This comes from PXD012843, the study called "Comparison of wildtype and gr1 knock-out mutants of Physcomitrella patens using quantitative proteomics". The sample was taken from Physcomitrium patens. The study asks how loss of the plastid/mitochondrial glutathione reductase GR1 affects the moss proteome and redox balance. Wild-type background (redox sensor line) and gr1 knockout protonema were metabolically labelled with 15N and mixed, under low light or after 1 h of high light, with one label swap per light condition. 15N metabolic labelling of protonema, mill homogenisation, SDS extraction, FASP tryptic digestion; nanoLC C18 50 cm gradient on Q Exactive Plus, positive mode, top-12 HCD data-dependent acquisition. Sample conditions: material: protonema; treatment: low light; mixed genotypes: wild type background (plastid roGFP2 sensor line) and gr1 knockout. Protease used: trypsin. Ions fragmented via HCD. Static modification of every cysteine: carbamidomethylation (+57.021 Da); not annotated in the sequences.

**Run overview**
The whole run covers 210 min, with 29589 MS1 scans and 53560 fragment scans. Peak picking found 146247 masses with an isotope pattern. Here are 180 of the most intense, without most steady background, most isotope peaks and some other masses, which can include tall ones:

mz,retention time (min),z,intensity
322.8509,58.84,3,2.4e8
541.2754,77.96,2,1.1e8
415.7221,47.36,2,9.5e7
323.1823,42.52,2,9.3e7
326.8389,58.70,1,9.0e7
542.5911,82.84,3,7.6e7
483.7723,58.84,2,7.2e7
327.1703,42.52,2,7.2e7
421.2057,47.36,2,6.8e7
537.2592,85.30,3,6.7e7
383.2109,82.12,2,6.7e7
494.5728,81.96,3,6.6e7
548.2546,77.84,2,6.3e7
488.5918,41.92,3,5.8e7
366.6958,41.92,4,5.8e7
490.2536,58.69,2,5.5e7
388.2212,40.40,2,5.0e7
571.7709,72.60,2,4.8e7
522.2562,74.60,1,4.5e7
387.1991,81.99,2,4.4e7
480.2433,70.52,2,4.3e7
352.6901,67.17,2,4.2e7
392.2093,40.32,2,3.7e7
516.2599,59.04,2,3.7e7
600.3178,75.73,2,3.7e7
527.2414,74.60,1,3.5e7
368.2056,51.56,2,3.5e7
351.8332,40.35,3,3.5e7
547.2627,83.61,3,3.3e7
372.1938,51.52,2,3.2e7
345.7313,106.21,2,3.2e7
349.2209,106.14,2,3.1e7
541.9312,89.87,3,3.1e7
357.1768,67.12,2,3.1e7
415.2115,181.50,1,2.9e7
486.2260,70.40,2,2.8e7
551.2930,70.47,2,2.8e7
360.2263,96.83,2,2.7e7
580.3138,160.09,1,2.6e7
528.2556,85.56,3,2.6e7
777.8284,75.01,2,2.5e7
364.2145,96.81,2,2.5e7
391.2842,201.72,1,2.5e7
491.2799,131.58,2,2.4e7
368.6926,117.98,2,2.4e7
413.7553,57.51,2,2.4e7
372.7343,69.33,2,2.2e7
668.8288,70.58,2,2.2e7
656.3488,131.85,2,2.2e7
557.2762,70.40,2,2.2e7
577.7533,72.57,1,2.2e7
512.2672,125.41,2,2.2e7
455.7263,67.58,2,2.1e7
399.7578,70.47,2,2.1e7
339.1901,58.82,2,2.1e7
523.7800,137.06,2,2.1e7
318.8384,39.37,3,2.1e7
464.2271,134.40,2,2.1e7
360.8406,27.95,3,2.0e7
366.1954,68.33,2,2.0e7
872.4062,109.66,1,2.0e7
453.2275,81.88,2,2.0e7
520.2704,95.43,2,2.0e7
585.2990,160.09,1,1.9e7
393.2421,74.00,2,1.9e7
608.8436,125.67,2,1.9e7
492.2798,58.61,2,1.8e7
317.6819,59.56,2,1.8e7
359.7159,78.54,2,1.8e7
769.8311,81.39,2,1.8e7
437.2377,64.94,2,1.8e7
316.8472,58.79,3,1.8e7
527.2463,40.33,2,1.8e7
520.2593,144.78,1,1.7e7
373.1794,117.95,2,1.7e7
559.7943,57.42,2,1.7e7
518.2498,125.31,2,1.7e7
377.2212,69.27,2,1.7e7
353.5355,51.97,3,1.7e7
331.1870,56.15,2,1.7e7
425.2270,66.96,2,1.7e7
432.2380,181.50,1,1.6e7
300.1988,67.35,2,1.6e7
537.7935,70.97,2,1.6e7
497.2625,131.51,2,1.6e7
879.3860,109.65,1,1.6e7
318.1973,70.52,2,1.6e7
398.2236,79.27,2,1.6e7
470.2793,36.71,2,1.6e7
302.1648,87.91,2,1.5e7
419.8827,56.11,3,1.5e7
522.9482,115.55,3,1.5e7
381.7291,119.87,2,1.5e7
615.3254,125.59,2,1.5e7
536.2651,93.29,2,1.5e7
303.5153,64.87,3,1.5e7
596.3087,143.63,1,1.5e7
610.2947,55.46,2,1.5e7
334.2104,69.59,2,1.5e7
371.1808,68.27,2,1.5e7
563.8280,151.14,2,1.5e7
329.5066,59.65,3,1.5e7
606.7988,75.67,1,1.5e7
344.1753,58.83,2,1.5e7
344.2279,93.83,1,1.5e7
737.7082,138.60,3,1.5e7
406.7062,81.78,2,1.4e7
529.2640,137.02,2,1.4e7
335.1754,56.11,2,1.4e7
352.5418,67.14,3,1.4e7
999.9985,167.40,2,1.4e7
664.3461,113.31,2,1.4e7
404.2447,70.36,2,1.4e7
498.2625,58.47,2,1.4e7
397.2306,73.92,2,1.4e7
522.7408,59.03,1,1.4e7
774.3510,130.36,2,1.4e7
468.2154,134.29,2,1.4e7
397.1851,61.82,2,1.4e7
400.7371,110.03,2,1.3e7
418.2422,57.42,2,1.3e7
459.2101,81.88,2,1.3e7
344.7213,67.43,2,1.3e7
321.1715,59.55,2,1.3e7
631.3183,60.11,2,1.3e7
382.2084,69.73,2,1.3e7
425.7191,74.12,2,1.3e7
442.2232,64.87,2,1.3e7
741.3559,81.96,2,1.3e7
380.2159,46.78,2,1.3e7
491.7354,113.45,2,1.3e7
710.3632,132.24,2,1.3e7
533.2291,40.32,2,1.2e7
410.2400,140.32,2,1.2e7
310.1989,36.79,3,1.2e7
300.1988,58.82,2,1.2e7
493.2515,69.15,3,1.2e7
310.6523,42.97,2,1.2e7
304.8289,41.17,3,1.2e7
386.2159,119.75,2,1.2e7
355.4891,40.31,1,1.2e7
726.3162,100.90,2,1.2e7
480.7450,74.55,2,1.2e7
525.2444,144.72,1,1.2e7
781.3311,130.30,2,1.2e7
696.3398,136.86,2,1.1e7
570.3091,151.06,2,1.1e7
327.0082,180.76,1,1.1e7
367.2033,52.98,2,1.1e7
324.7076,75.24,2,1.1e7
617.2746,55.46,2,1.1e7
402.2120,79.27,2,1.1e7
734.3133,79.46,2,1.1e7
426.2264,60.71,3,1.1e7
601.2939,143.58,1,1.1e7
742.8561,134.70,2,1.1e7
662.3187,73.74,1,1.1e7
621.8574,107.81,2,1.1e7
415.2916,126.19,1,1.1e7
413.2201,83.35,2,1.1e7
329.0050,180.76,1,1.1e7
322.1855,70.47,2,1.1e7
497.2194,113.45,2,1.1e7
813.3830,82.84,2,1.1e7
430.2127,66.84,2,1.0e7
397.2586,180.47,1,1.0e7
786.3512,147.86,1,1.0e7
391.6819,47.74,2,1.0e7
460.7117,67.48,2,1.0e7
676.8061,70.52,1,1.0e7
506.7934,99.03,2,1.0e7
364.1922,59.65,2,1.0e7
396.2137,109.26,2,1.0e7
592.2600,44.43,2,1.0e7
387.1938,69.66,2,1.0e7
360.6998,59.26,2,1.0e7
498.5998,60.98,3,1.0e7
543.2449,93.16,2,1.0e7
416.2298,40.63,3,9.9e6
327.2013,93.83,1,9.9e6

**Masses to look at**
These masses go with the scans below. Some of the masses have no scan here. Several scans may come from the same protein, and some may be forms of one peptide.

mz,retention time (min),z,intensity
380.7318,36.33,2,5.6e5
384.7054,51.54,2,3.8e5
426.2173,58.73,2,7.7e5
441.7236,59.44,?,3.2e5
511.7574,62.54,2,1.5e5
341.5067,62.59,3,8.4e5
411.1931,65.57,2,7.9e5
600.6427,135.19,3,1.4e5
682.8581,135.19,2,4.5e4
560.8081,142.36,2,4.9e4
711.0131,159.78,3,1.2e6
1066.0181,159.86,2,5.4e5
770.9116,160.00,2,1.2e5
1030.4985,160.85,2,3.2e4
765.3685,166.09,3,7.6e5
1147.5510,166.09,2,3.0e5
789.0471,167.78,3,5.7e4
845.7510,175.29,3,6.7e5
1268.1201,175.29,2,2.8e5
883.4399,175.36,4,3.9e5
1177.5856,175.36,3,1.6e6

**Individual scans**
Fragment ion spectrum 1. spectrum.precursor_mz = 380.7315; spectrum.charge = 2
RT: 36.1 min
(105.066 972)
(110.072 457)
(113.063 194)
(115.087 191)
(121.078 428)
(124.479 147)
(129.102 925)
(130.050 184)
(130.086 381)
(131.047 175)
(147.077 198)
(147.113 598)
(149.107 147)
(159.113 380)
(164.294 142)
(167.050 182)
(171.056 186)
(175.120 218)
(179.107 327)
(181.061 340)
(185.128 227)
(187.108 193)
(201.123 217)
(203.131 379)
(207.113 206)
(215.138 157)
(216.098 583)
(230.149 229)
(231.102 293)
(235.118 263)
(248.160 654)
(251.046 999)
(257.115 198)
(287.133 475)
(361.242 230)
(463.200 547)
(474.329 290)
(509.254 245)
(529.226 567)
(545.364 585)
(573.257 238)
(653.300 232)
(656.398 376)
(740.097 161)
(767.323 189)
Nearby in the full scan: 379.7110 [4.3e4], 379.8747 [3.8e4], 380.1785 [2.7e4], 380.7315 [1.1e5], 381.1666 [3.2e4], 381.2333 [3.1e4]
Explained peaks:
147.113  y1 +K
248.160  y2 +T
361.242  y3 +I
474.329  y4 +I
545.364  y5 +A
216.098  b2 +SQ
287.133  b3 +A
129.102  y1-H2O
130.086  y1-NH3
230.149  y2-H2O
656.398  y6-NH3
Call: SQAIITK 0.99

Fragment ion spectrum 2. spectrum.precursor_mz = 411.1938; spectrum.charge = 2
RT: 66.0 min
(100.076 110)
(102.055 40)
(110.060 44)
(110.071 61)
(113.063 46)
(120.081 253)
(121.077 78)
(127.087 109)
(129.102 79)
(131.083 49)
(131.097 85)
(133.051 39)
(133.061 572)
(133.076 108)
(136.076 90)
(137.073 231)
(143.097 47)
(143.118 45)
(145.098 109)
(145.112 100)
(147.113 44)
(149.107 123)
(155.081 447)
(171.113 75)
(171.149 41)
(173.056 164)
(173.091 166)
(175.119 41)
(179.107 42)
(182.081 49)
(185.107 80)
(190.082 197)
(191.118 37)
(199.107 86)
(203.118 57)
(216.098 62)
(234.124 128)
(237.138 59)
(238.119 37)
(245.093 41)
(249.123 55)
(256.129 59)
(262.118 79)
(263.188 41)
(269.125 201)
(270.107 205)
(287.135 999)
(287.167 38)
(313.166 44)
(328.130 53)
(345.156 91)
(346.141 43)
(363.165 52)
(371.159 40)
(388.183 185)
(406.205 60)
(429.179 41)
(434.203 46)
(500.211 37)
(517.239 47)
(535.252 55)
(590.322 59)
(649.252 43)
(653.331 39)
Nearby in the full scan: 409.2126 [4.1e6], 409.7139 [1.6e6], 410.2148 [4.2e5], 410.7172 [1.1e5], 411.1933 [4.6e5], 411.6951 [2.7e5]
Explained peaks:
133.061  y1 +N
190.082  y2 +G
388.183  y4 +TP
173.091  b2 +AT
287.135  b3 +N
434.203  b4 +F
535.252  b5 +T
173.056  y2-NH3
371.159  y4-NH3
155.081  b2-H2O
269.125  b3-H2O
270.107  b3-NH3
517.239  b5-H2O
145.098  a2
406.205  a4
171.113  int. TP-CO
199.107  int. TP
216.098  int. TN
234.124  int. NF-CO
238.119  int. TPG-H2O
249.123  int. FT
256.129  int. TPG
262.118  int. NF
345.156  int. TNF-H2O
363.165  int. TNF
120.081  immonium F
Call: ATNFTPGN 0.99

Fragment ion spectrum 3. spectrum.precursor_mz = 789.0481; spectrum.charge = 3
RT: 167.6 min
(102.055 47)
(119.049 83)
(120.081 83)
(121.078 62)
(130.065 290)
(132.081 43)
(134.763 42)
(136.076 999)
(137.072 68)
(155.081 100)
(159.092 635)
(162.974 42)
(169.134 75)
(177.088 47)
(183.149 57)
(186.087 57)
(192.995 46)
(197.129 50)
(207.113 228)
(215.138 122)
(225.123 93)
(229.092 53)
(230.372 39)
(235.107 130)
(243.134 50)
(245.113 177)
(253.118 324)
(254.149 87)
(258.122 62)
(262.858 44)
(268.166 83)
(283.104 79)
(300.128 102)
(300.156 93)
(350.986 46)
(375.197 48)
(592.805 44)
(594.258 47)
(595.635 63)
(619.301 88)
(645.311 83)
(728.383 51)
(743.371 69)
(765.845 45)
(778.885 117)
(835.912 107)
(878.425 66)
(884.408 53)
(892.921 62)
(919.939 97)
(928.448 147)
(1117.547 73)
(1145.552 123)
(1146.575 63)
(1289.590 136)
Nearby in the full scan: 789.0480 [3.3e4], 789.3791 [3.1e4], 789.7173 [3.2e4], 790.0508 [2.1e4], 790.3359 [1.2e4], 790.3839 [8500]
Explained peaks:
253.118  y2 +YA
155.081  b2 +GP
268.166  b3 +L
1289.590  b12
645.311  b12++
743.371  b14++ +PV
778.885  b15++ +A
835.912  b16++ +N
892.921  b17++ +N
928.448  b18++ +A
235.107  y2-H2O
1145.552  y21-H2O++
137.072  b2-H2O
884.408  b17-NH3++
919.939  b18-NH3++
169.134  int. PV-CO
186.087  int. AN
197.129  int. PV
215.138  int. LE-CO
225.123  int. LE-H2O
229.092  int. NN
243.134  int. LE
258.122  int. AW
300.128  int. ANN
300.156  int. LAD
102.055  immonium E
136.076  immonium Y
159.092  immonium W
Call: GPLENLNDHLADPVANNAWAYA 0.90

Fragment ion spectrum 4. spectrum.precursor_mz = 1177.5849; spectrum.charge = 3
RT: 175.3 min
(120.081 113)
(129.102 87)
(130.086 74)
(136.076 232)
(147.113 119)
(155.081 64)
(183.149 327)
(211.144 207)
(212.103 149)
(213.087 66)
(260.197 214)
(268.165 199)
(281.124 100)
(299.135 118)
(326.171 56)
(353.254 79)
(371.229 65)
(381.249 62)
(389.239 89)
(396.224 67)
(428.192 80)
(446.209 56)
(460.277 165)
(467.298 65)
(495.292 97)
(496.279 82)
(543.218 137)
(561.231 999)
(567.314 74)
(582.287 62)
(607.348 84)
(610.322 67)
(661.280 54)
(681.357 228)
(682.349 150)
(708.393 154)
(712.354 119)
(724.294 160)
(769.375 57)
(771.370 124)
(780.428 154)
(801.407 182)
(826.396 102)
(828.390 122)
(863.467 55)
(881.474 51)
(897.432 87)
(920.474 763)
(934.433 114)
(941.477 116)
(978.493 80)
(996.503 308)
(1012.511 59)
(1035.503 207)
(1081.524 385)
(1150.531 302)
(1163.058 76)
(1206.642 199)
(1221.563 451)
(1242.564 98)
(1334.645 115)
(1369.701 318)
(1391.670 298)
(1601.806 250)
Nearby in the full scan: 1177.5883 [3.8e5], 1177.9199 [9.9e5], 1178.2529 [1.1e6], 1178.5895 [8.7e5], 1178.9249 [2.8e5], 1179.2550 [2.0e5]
Explained peaks:
147.113  y1 +K
260.197  y2 +L
389.239  y3 +E
460.277  y4 +A
607.348  y5 +F
708.393  y6 +T
920.474  y8 +PD
1035.503  y9 +D
1150.531  y10 +D
1221.563  y11 +A
1334.645  y12 +L
1391.670  y13 +G
1601.806  y15 +PL
801.407  y15++
1081.524  y21++
1163.058  y22++ +Y
495.292  b6
681.357  b8 +GE
780.428  b9 +V
881.474  b10 +T
996.503  b11 +D
1206.642  b13 +PI
1369.701  b14 +Y
129.102  y1-H2O
130.086  y1-NH3
371.229  y3-H2O
863.467  b10-H2O
978.493  b11-H2O
467.298  a6
155.081  int. GP
183.149  int. PL-CO
211.144  int. PL
212.103  int. GGP
213.087  int. DP
268.165  int. GPL
299.135  int. PGGS
326.171  int. DPI
381.249  int. PLGL
496.279  int. PLGEV
561.231  int. PGGSFD
567.314  int. PLGLAD
661.280  int. PDTFAE
120.081  immonium F
136.076  immonium Y
Call: VAGGPLGEVTDPIYPGGSFDPLGLADDPDTFAELK 0.99

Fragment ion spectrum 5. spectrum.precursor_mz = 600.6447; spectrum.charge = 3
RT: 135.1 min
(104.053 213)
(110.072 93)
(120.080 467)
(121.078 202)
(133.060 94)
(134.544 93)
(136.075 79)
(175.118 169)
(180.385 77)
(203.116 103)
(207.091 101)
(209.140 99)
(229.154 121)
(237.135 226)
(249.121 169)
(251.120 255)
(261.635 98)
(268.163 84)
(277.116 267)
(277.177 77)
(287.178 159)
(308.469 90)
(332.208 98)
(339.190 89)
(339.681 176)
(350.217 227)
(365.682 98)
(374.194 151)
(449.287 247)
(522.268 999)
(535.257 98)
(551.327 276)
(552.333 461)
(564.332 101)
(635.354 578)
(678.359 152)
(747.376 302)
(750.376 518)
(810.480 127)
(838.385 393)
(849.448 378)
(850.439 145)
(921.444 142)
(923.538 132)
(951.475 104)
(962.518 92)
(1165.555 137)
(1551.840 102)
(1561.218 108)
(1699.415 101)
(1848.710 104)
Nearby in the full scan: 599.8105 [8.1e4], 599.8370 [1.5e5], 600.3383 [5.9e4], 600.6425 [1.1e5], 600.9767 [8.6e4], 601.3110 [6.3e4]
Explained peaks:
175.118  y1 +R
522.268  y4 +PSY
261.635  y4++
635.354  y5 +I
750.376  y6 +D
849.448  y7 +V
962.518  y8 +I
237.135  b2 +HV
350.217  b3 +L
449.287  b4 +V
678.359  b6 +ND
339.681  b6++
838.385  b7 +C
951.475  b8 +I
1165.555  b10 +VD
332.208  b3-H2O
209.140  a2
110.072  immonium H
136.075  immonium Y
Call: HVLVNDCIVDIPSYR 0.99

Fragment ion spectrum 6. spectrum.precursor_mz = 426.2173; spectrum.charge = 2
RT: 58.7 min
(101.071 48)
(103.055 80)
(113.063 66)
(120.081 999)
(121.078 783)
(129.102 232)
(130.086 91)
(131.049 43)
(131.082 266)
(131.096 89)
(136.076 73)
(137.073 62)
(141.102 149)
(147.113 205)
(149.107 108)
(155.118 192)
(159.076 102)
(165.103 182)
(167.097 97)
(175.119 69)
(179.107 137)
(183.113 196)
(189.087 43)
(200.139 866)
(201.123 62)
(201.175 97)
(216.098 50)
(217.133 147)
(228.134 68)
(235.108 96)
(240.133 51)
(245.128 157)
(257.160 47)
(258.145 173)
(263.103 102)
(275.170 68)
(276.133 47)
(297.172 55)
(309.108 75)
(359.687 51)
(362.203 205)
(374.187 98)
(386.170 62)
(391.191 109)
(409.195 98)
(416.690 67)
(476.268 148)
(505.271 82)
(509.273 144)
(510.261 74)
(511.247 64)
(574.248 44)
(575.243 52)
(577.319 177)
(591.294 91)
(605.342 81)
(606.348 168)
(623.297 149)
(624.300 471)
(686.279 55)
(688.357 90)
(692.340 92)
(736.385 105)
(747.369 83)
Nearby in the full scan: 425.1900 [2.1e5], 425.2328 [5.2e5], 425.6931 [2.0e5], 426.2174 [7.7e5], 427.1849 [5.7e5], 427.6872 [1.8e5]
Explained peaks:
147.113  y1 +K
275.170  y2 +Q
362.203  y3 +S
509.273  y4 +F
624.300  y5 +D
228.134  b2 +NI
129.102  y1-H2O
130.086  y1-NH3
257.160  y2-H2O
258.145  y2-NH3
200.139  a2
101.071  immonium Q
120.081  immonium F
Call: NIDFSQK 0.99

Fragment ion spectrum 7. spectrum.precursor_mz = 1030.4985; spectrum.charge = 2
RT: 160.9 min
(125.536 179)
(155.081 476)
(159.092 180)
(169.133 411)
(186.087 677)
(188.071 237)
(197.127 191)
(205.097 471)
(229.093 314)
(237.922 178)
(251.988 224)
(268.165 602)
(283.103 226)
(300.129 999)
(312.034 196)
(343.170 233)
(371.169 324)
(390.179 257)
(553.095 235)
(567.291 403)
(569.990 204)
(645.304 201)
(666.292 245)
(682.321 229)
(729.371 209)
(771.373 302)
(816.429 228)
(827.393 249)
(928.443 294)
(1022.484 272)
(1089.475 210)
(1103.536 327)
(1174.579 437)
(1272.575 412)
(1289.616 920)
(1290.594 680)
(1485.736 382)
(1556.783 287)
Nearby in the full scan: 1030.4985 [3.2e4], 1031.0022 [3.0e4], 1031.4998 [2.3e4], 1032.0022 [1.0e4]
Against scan 3, the neutral mass is about 305.14 Da lighter. Shared peaks include that scan's b2, b3, b12, b12++ and b18++.
Explained peaks:
205.097  y1 +W
390.179  y3 +NA
771.373  y7
155.081  b2 +GP
268.165  b3 +L
1103.536  b10
1174.579  b11 +A
1289.616  b12 +D
645.304  b12++
1485.736  b14 +PV
1556.783  b15 +A
928.443  b18++ +NNA
1272.575  b12-NH3
827.393  b16-NH3++
169.133  int. PV-CO
186.087  int. AN
197.127  int. PV
229.093  int. NN
300.129  int. ANN
371.169  int. ANNA
567.291  int. PVANNA
159.092  immonium W
Call: GPLENLNDHLADPVANNAW 0.99

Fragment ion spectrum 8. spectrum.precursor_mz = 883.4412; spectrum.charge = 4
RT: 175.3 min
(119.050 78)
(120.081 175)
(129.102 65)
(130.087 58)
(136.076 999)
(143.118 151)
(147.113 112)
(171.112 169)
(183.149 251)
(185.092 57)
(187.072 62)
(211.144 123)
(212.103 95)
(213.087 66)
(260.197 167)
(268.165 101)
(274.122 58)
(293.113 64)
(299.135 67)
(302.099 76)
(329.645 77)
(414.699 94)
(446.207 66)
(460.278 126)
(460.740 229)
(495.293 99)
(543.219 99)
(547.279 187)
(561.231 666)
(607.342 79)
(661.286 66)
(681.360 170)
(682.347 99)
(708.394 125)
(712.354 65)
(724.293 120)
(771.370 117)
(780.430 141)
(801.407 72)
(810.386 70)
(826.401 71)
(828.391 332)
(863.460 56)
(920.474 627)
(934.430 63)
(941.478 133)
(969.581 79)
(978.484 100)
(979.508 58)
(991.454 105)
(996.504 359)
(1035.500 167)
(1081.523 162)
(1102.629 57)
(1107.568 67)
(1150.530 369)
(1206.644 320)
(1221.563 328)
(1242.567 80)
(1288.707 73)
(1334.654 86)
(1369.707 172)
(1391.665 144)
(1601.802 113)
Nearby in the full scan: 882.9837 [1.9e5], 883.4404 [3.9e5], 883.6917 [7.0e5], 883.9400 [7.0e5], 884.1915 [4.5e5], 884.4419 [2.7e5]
Same neutral mass as scan 4, in a different charge state and at about the same time. Shared peaks include that scan's y9, y10, y11, y12, y13, y15, y15++ and y21++.
Explained peaks:
147.113  y1 +K
260.197  y2 +L
460.278  y4 +AE
607.342  y5 +F
708.394  y6 +T
920.474  y8 +PD
460.740  y8++
1035.500  y9 +D
1150.530  y10 +D
1221.563  y11 +A
1334.654  y12 +L
1391.665  y13 +G
1601.802  y15 +PL
801.407  y15++
1081.523  y21++
171.112  b2 +VA
495.293  b6
681.360  b8 +GE
780.430  b9 +V
996.504  b11 +TD
1206.644  b13 +PI
1369.707  b14 +Y
129.102  y1-H2O
130.087  y1-NH3
863.460  b10-H2O
978.484  b11-H2O
143.118  a2
183.149  int. PL-CO
185.092  int. DP-CO
187.072  int. GE
211.144  int. PL
212.103  int. GGP
213.087  int. DP
268.165  int. GPL
299.135  int. PGGS
302.099  int. ADD
446.207  int. PGGSF
561.231  int. PGGSFD
661.286  int. PDTFAE
120.081  immonium F
136.076  immonium Y
Call: VAGGPLGEVTDPIYPGGSFDPLGLADDPDTFAELK 0.99

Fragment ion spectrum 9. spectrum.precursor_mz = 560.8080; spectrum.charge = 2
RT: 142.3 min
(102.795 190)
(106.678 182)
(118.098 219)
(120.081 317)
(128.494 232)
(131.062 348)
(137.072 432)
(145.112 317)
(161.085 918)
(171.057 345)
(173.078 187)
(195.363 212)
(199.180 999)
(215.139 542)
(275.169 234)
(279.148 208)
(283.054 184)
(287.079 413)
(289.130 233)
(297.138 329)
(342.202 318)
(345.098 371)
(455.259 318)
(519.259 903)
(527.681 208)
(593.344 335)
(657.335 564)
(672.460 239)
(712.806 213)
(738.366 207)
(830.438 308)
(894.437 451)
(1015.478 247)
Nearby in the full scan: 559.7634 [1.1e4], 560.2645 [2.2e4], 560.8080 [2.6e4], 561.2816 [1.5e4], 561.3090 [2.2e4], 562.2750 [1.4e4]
Explained peaks:
275.169  y2 +QK
519.259  y4 +PM(ox)
894.437  y7 +DLF
342.202  b3 +LLD
455.259  y4-CH4SO
830.438  y7-CH4SO
199.180  a2
120.081  immonium F
Call: LLDLFPM(ox)QK 0.60

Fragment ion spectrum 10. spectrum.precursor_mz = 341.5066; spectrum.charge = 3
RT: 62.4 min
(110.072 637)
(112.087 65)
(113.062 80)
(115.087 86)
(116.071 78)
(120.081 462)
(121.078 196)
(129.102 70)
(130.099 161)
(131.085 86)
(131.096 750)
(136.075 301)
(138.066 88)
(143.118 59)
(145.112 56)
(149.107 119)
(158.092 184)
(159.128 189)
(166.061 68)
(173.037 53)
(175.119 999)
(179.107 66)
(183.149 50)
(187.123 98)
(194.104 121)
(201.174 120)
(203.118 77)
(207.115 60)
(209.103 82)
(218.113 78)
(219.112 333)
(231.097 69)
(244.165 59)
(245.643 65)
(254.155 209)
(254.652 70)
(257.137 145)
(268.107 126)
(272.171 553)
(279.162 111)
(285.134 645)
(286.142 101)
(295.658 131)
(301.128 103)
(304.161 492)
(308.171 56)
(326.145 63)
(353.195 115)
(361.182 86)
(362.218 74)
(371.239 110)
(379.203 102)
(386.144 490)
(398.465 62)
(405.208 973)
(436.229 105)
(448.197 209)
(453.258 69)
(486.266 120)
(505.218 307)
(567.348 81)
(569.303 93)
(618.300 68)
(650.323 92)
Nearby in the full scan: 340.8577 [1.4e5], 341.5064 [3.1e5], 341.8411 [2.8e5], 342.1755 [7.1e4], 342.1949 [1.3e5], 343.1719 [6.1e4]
Explained peaks:
175.119  y1 +R
304.161  y2 +E
405.208  y3 +T
285.134  b2 +FH
448.197  b3 +Y
505.218  b4 +G
618.300  b5 +I
158.092  y1-NH3
194.104  y3-H2O++
361.182  y6-NH3++
257.137  a2
231.097  int. TE
301.128  int. HY
110.072  immonium H
112.087  immonium R-NH3
120.081  immonium F
136.075  immonium Y
Call: FHYGITER 0.99

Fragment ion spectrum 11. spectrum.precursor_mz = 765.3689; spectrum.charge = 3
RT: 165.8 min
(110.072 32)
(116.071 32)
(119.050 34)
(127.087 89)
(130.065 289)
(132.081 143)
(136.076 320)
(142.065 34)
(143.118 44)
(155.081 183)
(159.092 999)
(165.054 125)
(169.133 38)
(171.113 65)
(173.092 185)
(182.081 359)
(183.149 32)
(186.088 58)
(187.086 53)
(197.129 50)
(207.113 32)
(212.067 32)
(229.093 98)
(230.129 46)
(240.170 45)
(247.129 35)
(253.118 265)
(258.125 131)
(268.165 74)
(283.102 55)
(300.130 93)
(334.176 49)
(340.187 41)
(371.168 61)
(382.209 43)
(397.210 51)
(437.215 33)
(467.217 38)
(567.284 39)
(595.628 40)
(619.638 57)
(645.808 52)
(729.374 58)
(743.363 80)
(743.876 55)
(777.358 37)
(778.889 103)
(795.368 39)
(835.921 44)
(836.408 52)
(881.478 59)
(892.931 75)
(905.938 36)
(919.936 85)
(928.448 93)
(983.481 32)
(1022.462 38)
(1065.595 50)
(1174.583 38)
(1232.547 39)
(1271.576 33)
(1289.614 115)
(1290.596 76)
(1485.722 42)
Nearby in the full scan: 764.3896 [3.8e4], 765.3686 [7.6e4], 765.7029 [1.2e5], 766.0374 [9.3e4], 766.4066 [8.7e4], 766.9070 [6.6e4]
Against scan 3, this peptide measures about 71.04 Da lighter. The peaks in common include that scan's b2, b3, b12, b14++, b15++, b17++ and b18++. Shifted by that mass: scan 3's y2 to 182.081 (y1 here).
Explained peaks:
182.081  y1 +Y
253.118  y2 +A
155.081  b2 +GP
268.165  b3 +L
397.210  b4 +E
1174.583  b11
1289.614  b12 +D
1485.722  b14 +PV
743.363  b14++
778.889  b15++ +A
892.931  b17++ +NN
928.448  b18++ +A
919.936  b18-NH3++
127.087  a2
240.170  a3
143.118  int. VA-CO
169.133  int. PV-CO
171.113  int. VA
186.088  int. AN
197.129  int. PV
229.093  int. NN
230.129  int. AW-CO
258.125  int. AW
300.130  int. ANN
340.187  int. PLE
371.168  int. ANNA
382.209  int. PVAN
437.215  int. DHLA
567.284  int. PVANNA
110.072  immonium H
136.076  immonium Y
159.092  immonium W
Call: GPLENLNDHLADPVANNAWAY 0.99

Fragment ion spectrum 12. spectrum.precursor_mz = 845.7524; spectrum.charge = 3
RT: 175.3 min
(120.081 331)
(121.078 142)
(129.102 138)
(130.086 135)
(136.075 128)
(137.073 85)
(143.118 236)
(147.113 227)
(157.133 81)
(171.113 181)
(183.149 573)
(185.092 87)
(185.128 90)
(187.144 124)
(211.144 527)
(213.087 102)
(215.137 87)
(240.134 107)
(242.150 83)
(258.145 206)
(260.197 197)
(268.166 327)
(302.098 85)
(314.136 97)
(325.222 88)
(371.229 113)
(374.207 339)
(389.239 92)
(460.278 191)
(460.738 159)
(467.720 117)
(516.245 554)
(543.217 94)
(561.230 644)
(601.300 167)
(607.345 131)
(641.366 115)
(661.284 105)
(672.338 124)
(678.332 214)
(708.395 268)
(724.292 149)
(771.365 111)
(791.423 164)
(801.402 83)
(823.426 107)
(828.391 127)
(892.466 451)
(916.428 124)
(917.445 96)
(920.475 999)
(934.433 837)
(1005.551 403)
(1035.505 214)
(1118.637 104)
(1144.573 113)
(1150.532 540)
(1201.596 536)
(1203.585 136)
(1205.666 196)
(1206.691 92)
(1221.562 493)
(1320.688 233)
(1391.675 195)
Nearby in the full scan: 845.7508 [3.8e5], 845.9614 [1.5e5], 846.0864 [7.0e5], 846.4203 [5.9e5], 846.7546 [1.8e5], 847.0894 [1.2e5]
Relative to scan 4, this peptide measures about 995.50 Da lighter. Shared peaks include that scan's y5, y6, y8, y9, y10, y11, y13 and y15++. Moved by the same mass: scan 4's b13 to 211.144 (b2 here), b14 to 374.207 (b3 here).
Explained peaks:
147.113  y1 +K
260.197  y2 +L
389.239  y3 +E
460.278  y4 +A
607.345  y5 +F
708.395  y6 +T
823.426  y7 +D
920.475  y8 +P
460.738  y8++
1035.505  y9 +D
1150.532  y10 +D
1221.562  y11 +A
1391.675  y13 +GL
801.402  y15++ +PL
211.144  b2 +PI
374.207  b3 +Y
672.338  b7
934.433  b9 +FD
1144.573  b11 +PL
1201.596  b12 +G
129.102  y1-H2O
130.086  y1-NH3
371.229  y3-H2O
916.428  b9-H2O
183.149  a2
143.118  int. LG-CO
157.133  int. LA-CO
171.113  int. LG
185.092  int. DP-CO
185.128  int. LA
213.087  int. DP
242.150  int. GLA
268.166  int. PLG
302.098  int. ADD
314.136  int. PDT
561.230  int. PGGSFD
661.284  int. PDTFAE
120.081  immonium F
136.075  immonium Y
Call: PIYPGGSFDPLGLADDPDTFAELK 0.99

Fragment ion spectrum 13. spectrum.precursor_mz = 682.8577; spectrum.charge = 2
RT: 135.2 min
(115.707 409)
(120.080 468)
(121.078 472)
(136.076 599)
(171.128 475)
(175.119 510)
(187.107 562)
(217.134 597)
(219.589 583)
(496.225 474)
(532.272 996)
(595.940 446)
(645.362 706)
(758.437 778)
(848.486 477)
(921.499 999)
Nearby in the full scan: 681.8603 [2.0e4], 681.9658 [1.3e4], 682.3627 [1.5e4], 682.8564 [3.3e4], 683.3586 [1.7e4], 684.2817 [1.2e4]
Explained peaks:
175.119  y1 +R
532.272  y4 +DIE
645.362  y5 +L
758.437  y6 +L
921.499  y7 +Y
187.107  b2 +VS
136.076  immonium Y
Call: VSEQYLLDIER 0.99

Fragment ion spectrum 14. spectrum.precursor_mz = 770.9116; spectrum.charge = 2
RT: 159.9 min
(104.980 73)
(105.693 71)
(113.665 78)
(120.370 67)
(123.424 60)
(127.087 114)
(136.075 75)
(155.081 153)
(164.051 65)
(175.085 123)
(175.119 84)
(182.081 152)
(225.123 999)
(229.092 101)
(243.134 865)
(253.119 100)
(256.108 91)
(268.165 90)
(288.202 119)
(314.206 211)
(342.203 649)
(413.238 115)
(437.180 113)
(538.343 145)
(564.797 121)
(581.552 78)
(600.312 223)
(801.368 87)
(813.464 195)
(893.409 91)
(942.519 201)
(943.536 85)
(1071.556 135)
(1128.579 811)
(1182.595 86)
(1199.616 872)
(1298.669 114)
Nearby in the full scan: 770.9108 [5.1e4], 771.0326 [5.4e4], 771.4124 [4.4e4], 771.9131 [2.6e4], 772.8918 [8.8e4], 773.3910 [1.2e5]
Explained peaks:
175.119  y1 +R
288.202  y2 +L
538.343  y4 +HI
813.464  y6 +FQ
942.519  y7 +E
1071.556  y8 +E
1128.579  y9 +G
564.797  y9++
1199.616  y10 +A
600.312  y10++
1298.669  y11 +V
243.134  b2 +(ac)-SL
342.203  b3 +V
413.238  b4 +A
1182.595  y10-NH3
225.123  b2-H2O
314.206  a3
Call: (ac)-SLVAGEEFQHILR 0.99

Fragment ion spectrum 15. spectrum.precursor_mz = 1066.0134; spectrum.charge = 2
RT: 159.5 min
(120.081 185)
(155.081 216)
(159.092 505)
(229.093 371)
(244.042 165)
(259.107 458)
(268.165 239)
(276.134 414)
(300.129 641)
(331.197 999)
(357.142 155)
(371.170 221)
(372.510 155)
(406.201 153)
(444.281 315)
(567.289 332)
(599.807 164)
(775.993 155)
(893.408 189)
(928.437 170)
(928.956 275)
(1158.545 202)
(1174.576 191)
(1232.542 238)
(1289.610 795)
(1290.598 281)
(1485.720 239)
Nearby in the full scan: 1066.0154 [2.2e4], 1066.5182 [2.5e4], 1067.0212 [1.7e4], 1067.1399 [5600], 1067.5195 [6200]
Relative to scan 7, the neutral mass is about 71.03 Da heavier. Recurring here: scan 7's b2, b3, b11, b12, b14 and b18++. Moved by the same mass: scan 7's y1 to 276.134 (y2 here).
Explained peaks:
276.134  y2 +WA
155.081  b2 +GP
268.165  b3 +L
1174.576  b11
1289.610  b12 +D
1485.720  b14 +PV
928.437  b18++
300.129  int. ANN
567.289  int. PVANNA
159.092  immonium W
Call: GPLENLNDHLADPVANNAWA 0.90

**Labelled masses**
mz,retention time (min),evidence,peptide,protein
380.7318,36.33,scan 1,SQAIITK,rps4
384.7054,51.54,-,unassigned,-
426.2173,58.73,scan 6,NIDFSQK,rps4
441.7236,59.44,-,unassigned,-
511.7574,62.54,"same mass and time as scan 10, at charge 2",FHYGITER,rps4
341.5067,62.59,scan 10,FHYGITER,rps4
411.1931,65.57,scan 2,ATNFTPGN,PHYPADRAFT_124625
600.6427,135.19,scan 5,HVLVNDCIVDIPSYR,rps4
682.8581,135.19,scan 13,VSEQYLLDIER,L-ascorbate peroxidase (A0A7I4C0D3)
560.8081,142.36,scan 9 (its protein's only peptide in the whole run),LLDLFPM(ox)QK (uncertain),"W2 domain-containing protein (A9U4Y1), if the peptide is right (rests on one peptide)"
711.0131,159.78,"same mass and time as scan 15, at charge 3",GPLENLNDHLADPVANNAWA,PHYPADRAFT_124625
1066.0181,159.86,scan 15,GPLENLNDHLADPVANNAWA,PHYPADRAFT_124625
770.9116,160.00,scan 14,(ac)-SLVAGEEFQHILR,a variant or close relative of Ribosomal protein S18 (A0A2K1IDD7)
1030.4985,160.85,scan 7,GPLENLNDHLADPVANNAW,PHYPADRAFT_124625
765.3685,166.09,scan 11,GPLENLNDHLADPVANNAWAY,PHYPADRAFT_124625
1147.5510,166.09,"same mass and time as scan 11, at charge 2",GPLENLNDHLADPVANNAWAY,PHYPADRAFT_124625
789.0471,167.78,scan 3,GPLENLNDHLADPVANNAWAYA,PHYPADRAFT_124625
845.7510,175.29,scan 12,PIYPGGSFDPLGLADDPDTFAELK,PHYPADRAFT_124625
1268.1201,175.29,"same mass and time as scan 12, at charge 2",PIYPGGSFDPLGLADDPDTFAELK,PHYPADRAFT_124625
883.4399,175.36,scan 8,VAGGPLGEVTDPIYPGGSFDPLGLADDPDTFAELK,PHYPADRAFT_124625
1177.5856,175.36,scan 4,VAGGPLGEVTDPIYPGGSFDPLGLADDPDTFAELK,PHYPADRAFT_124625

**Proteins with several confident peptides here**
- Scans 1, 5, 6 and 10: 4 peptides of Small ribosomal subunit protein uS4c (rps4, Q6YXP3). These scans cover residues 56-63, 115-129 and 144-157 of its 201 residues.
- Scans 2, 3, 4, 7, 8, 11, 12 and 15: 7 peptides of Chlorophyll a-b binding protein, chloroplastic (PHYPADRAFT_124625, P20866). These scans cover residues 178-212 and 239-267 of its 267 residues.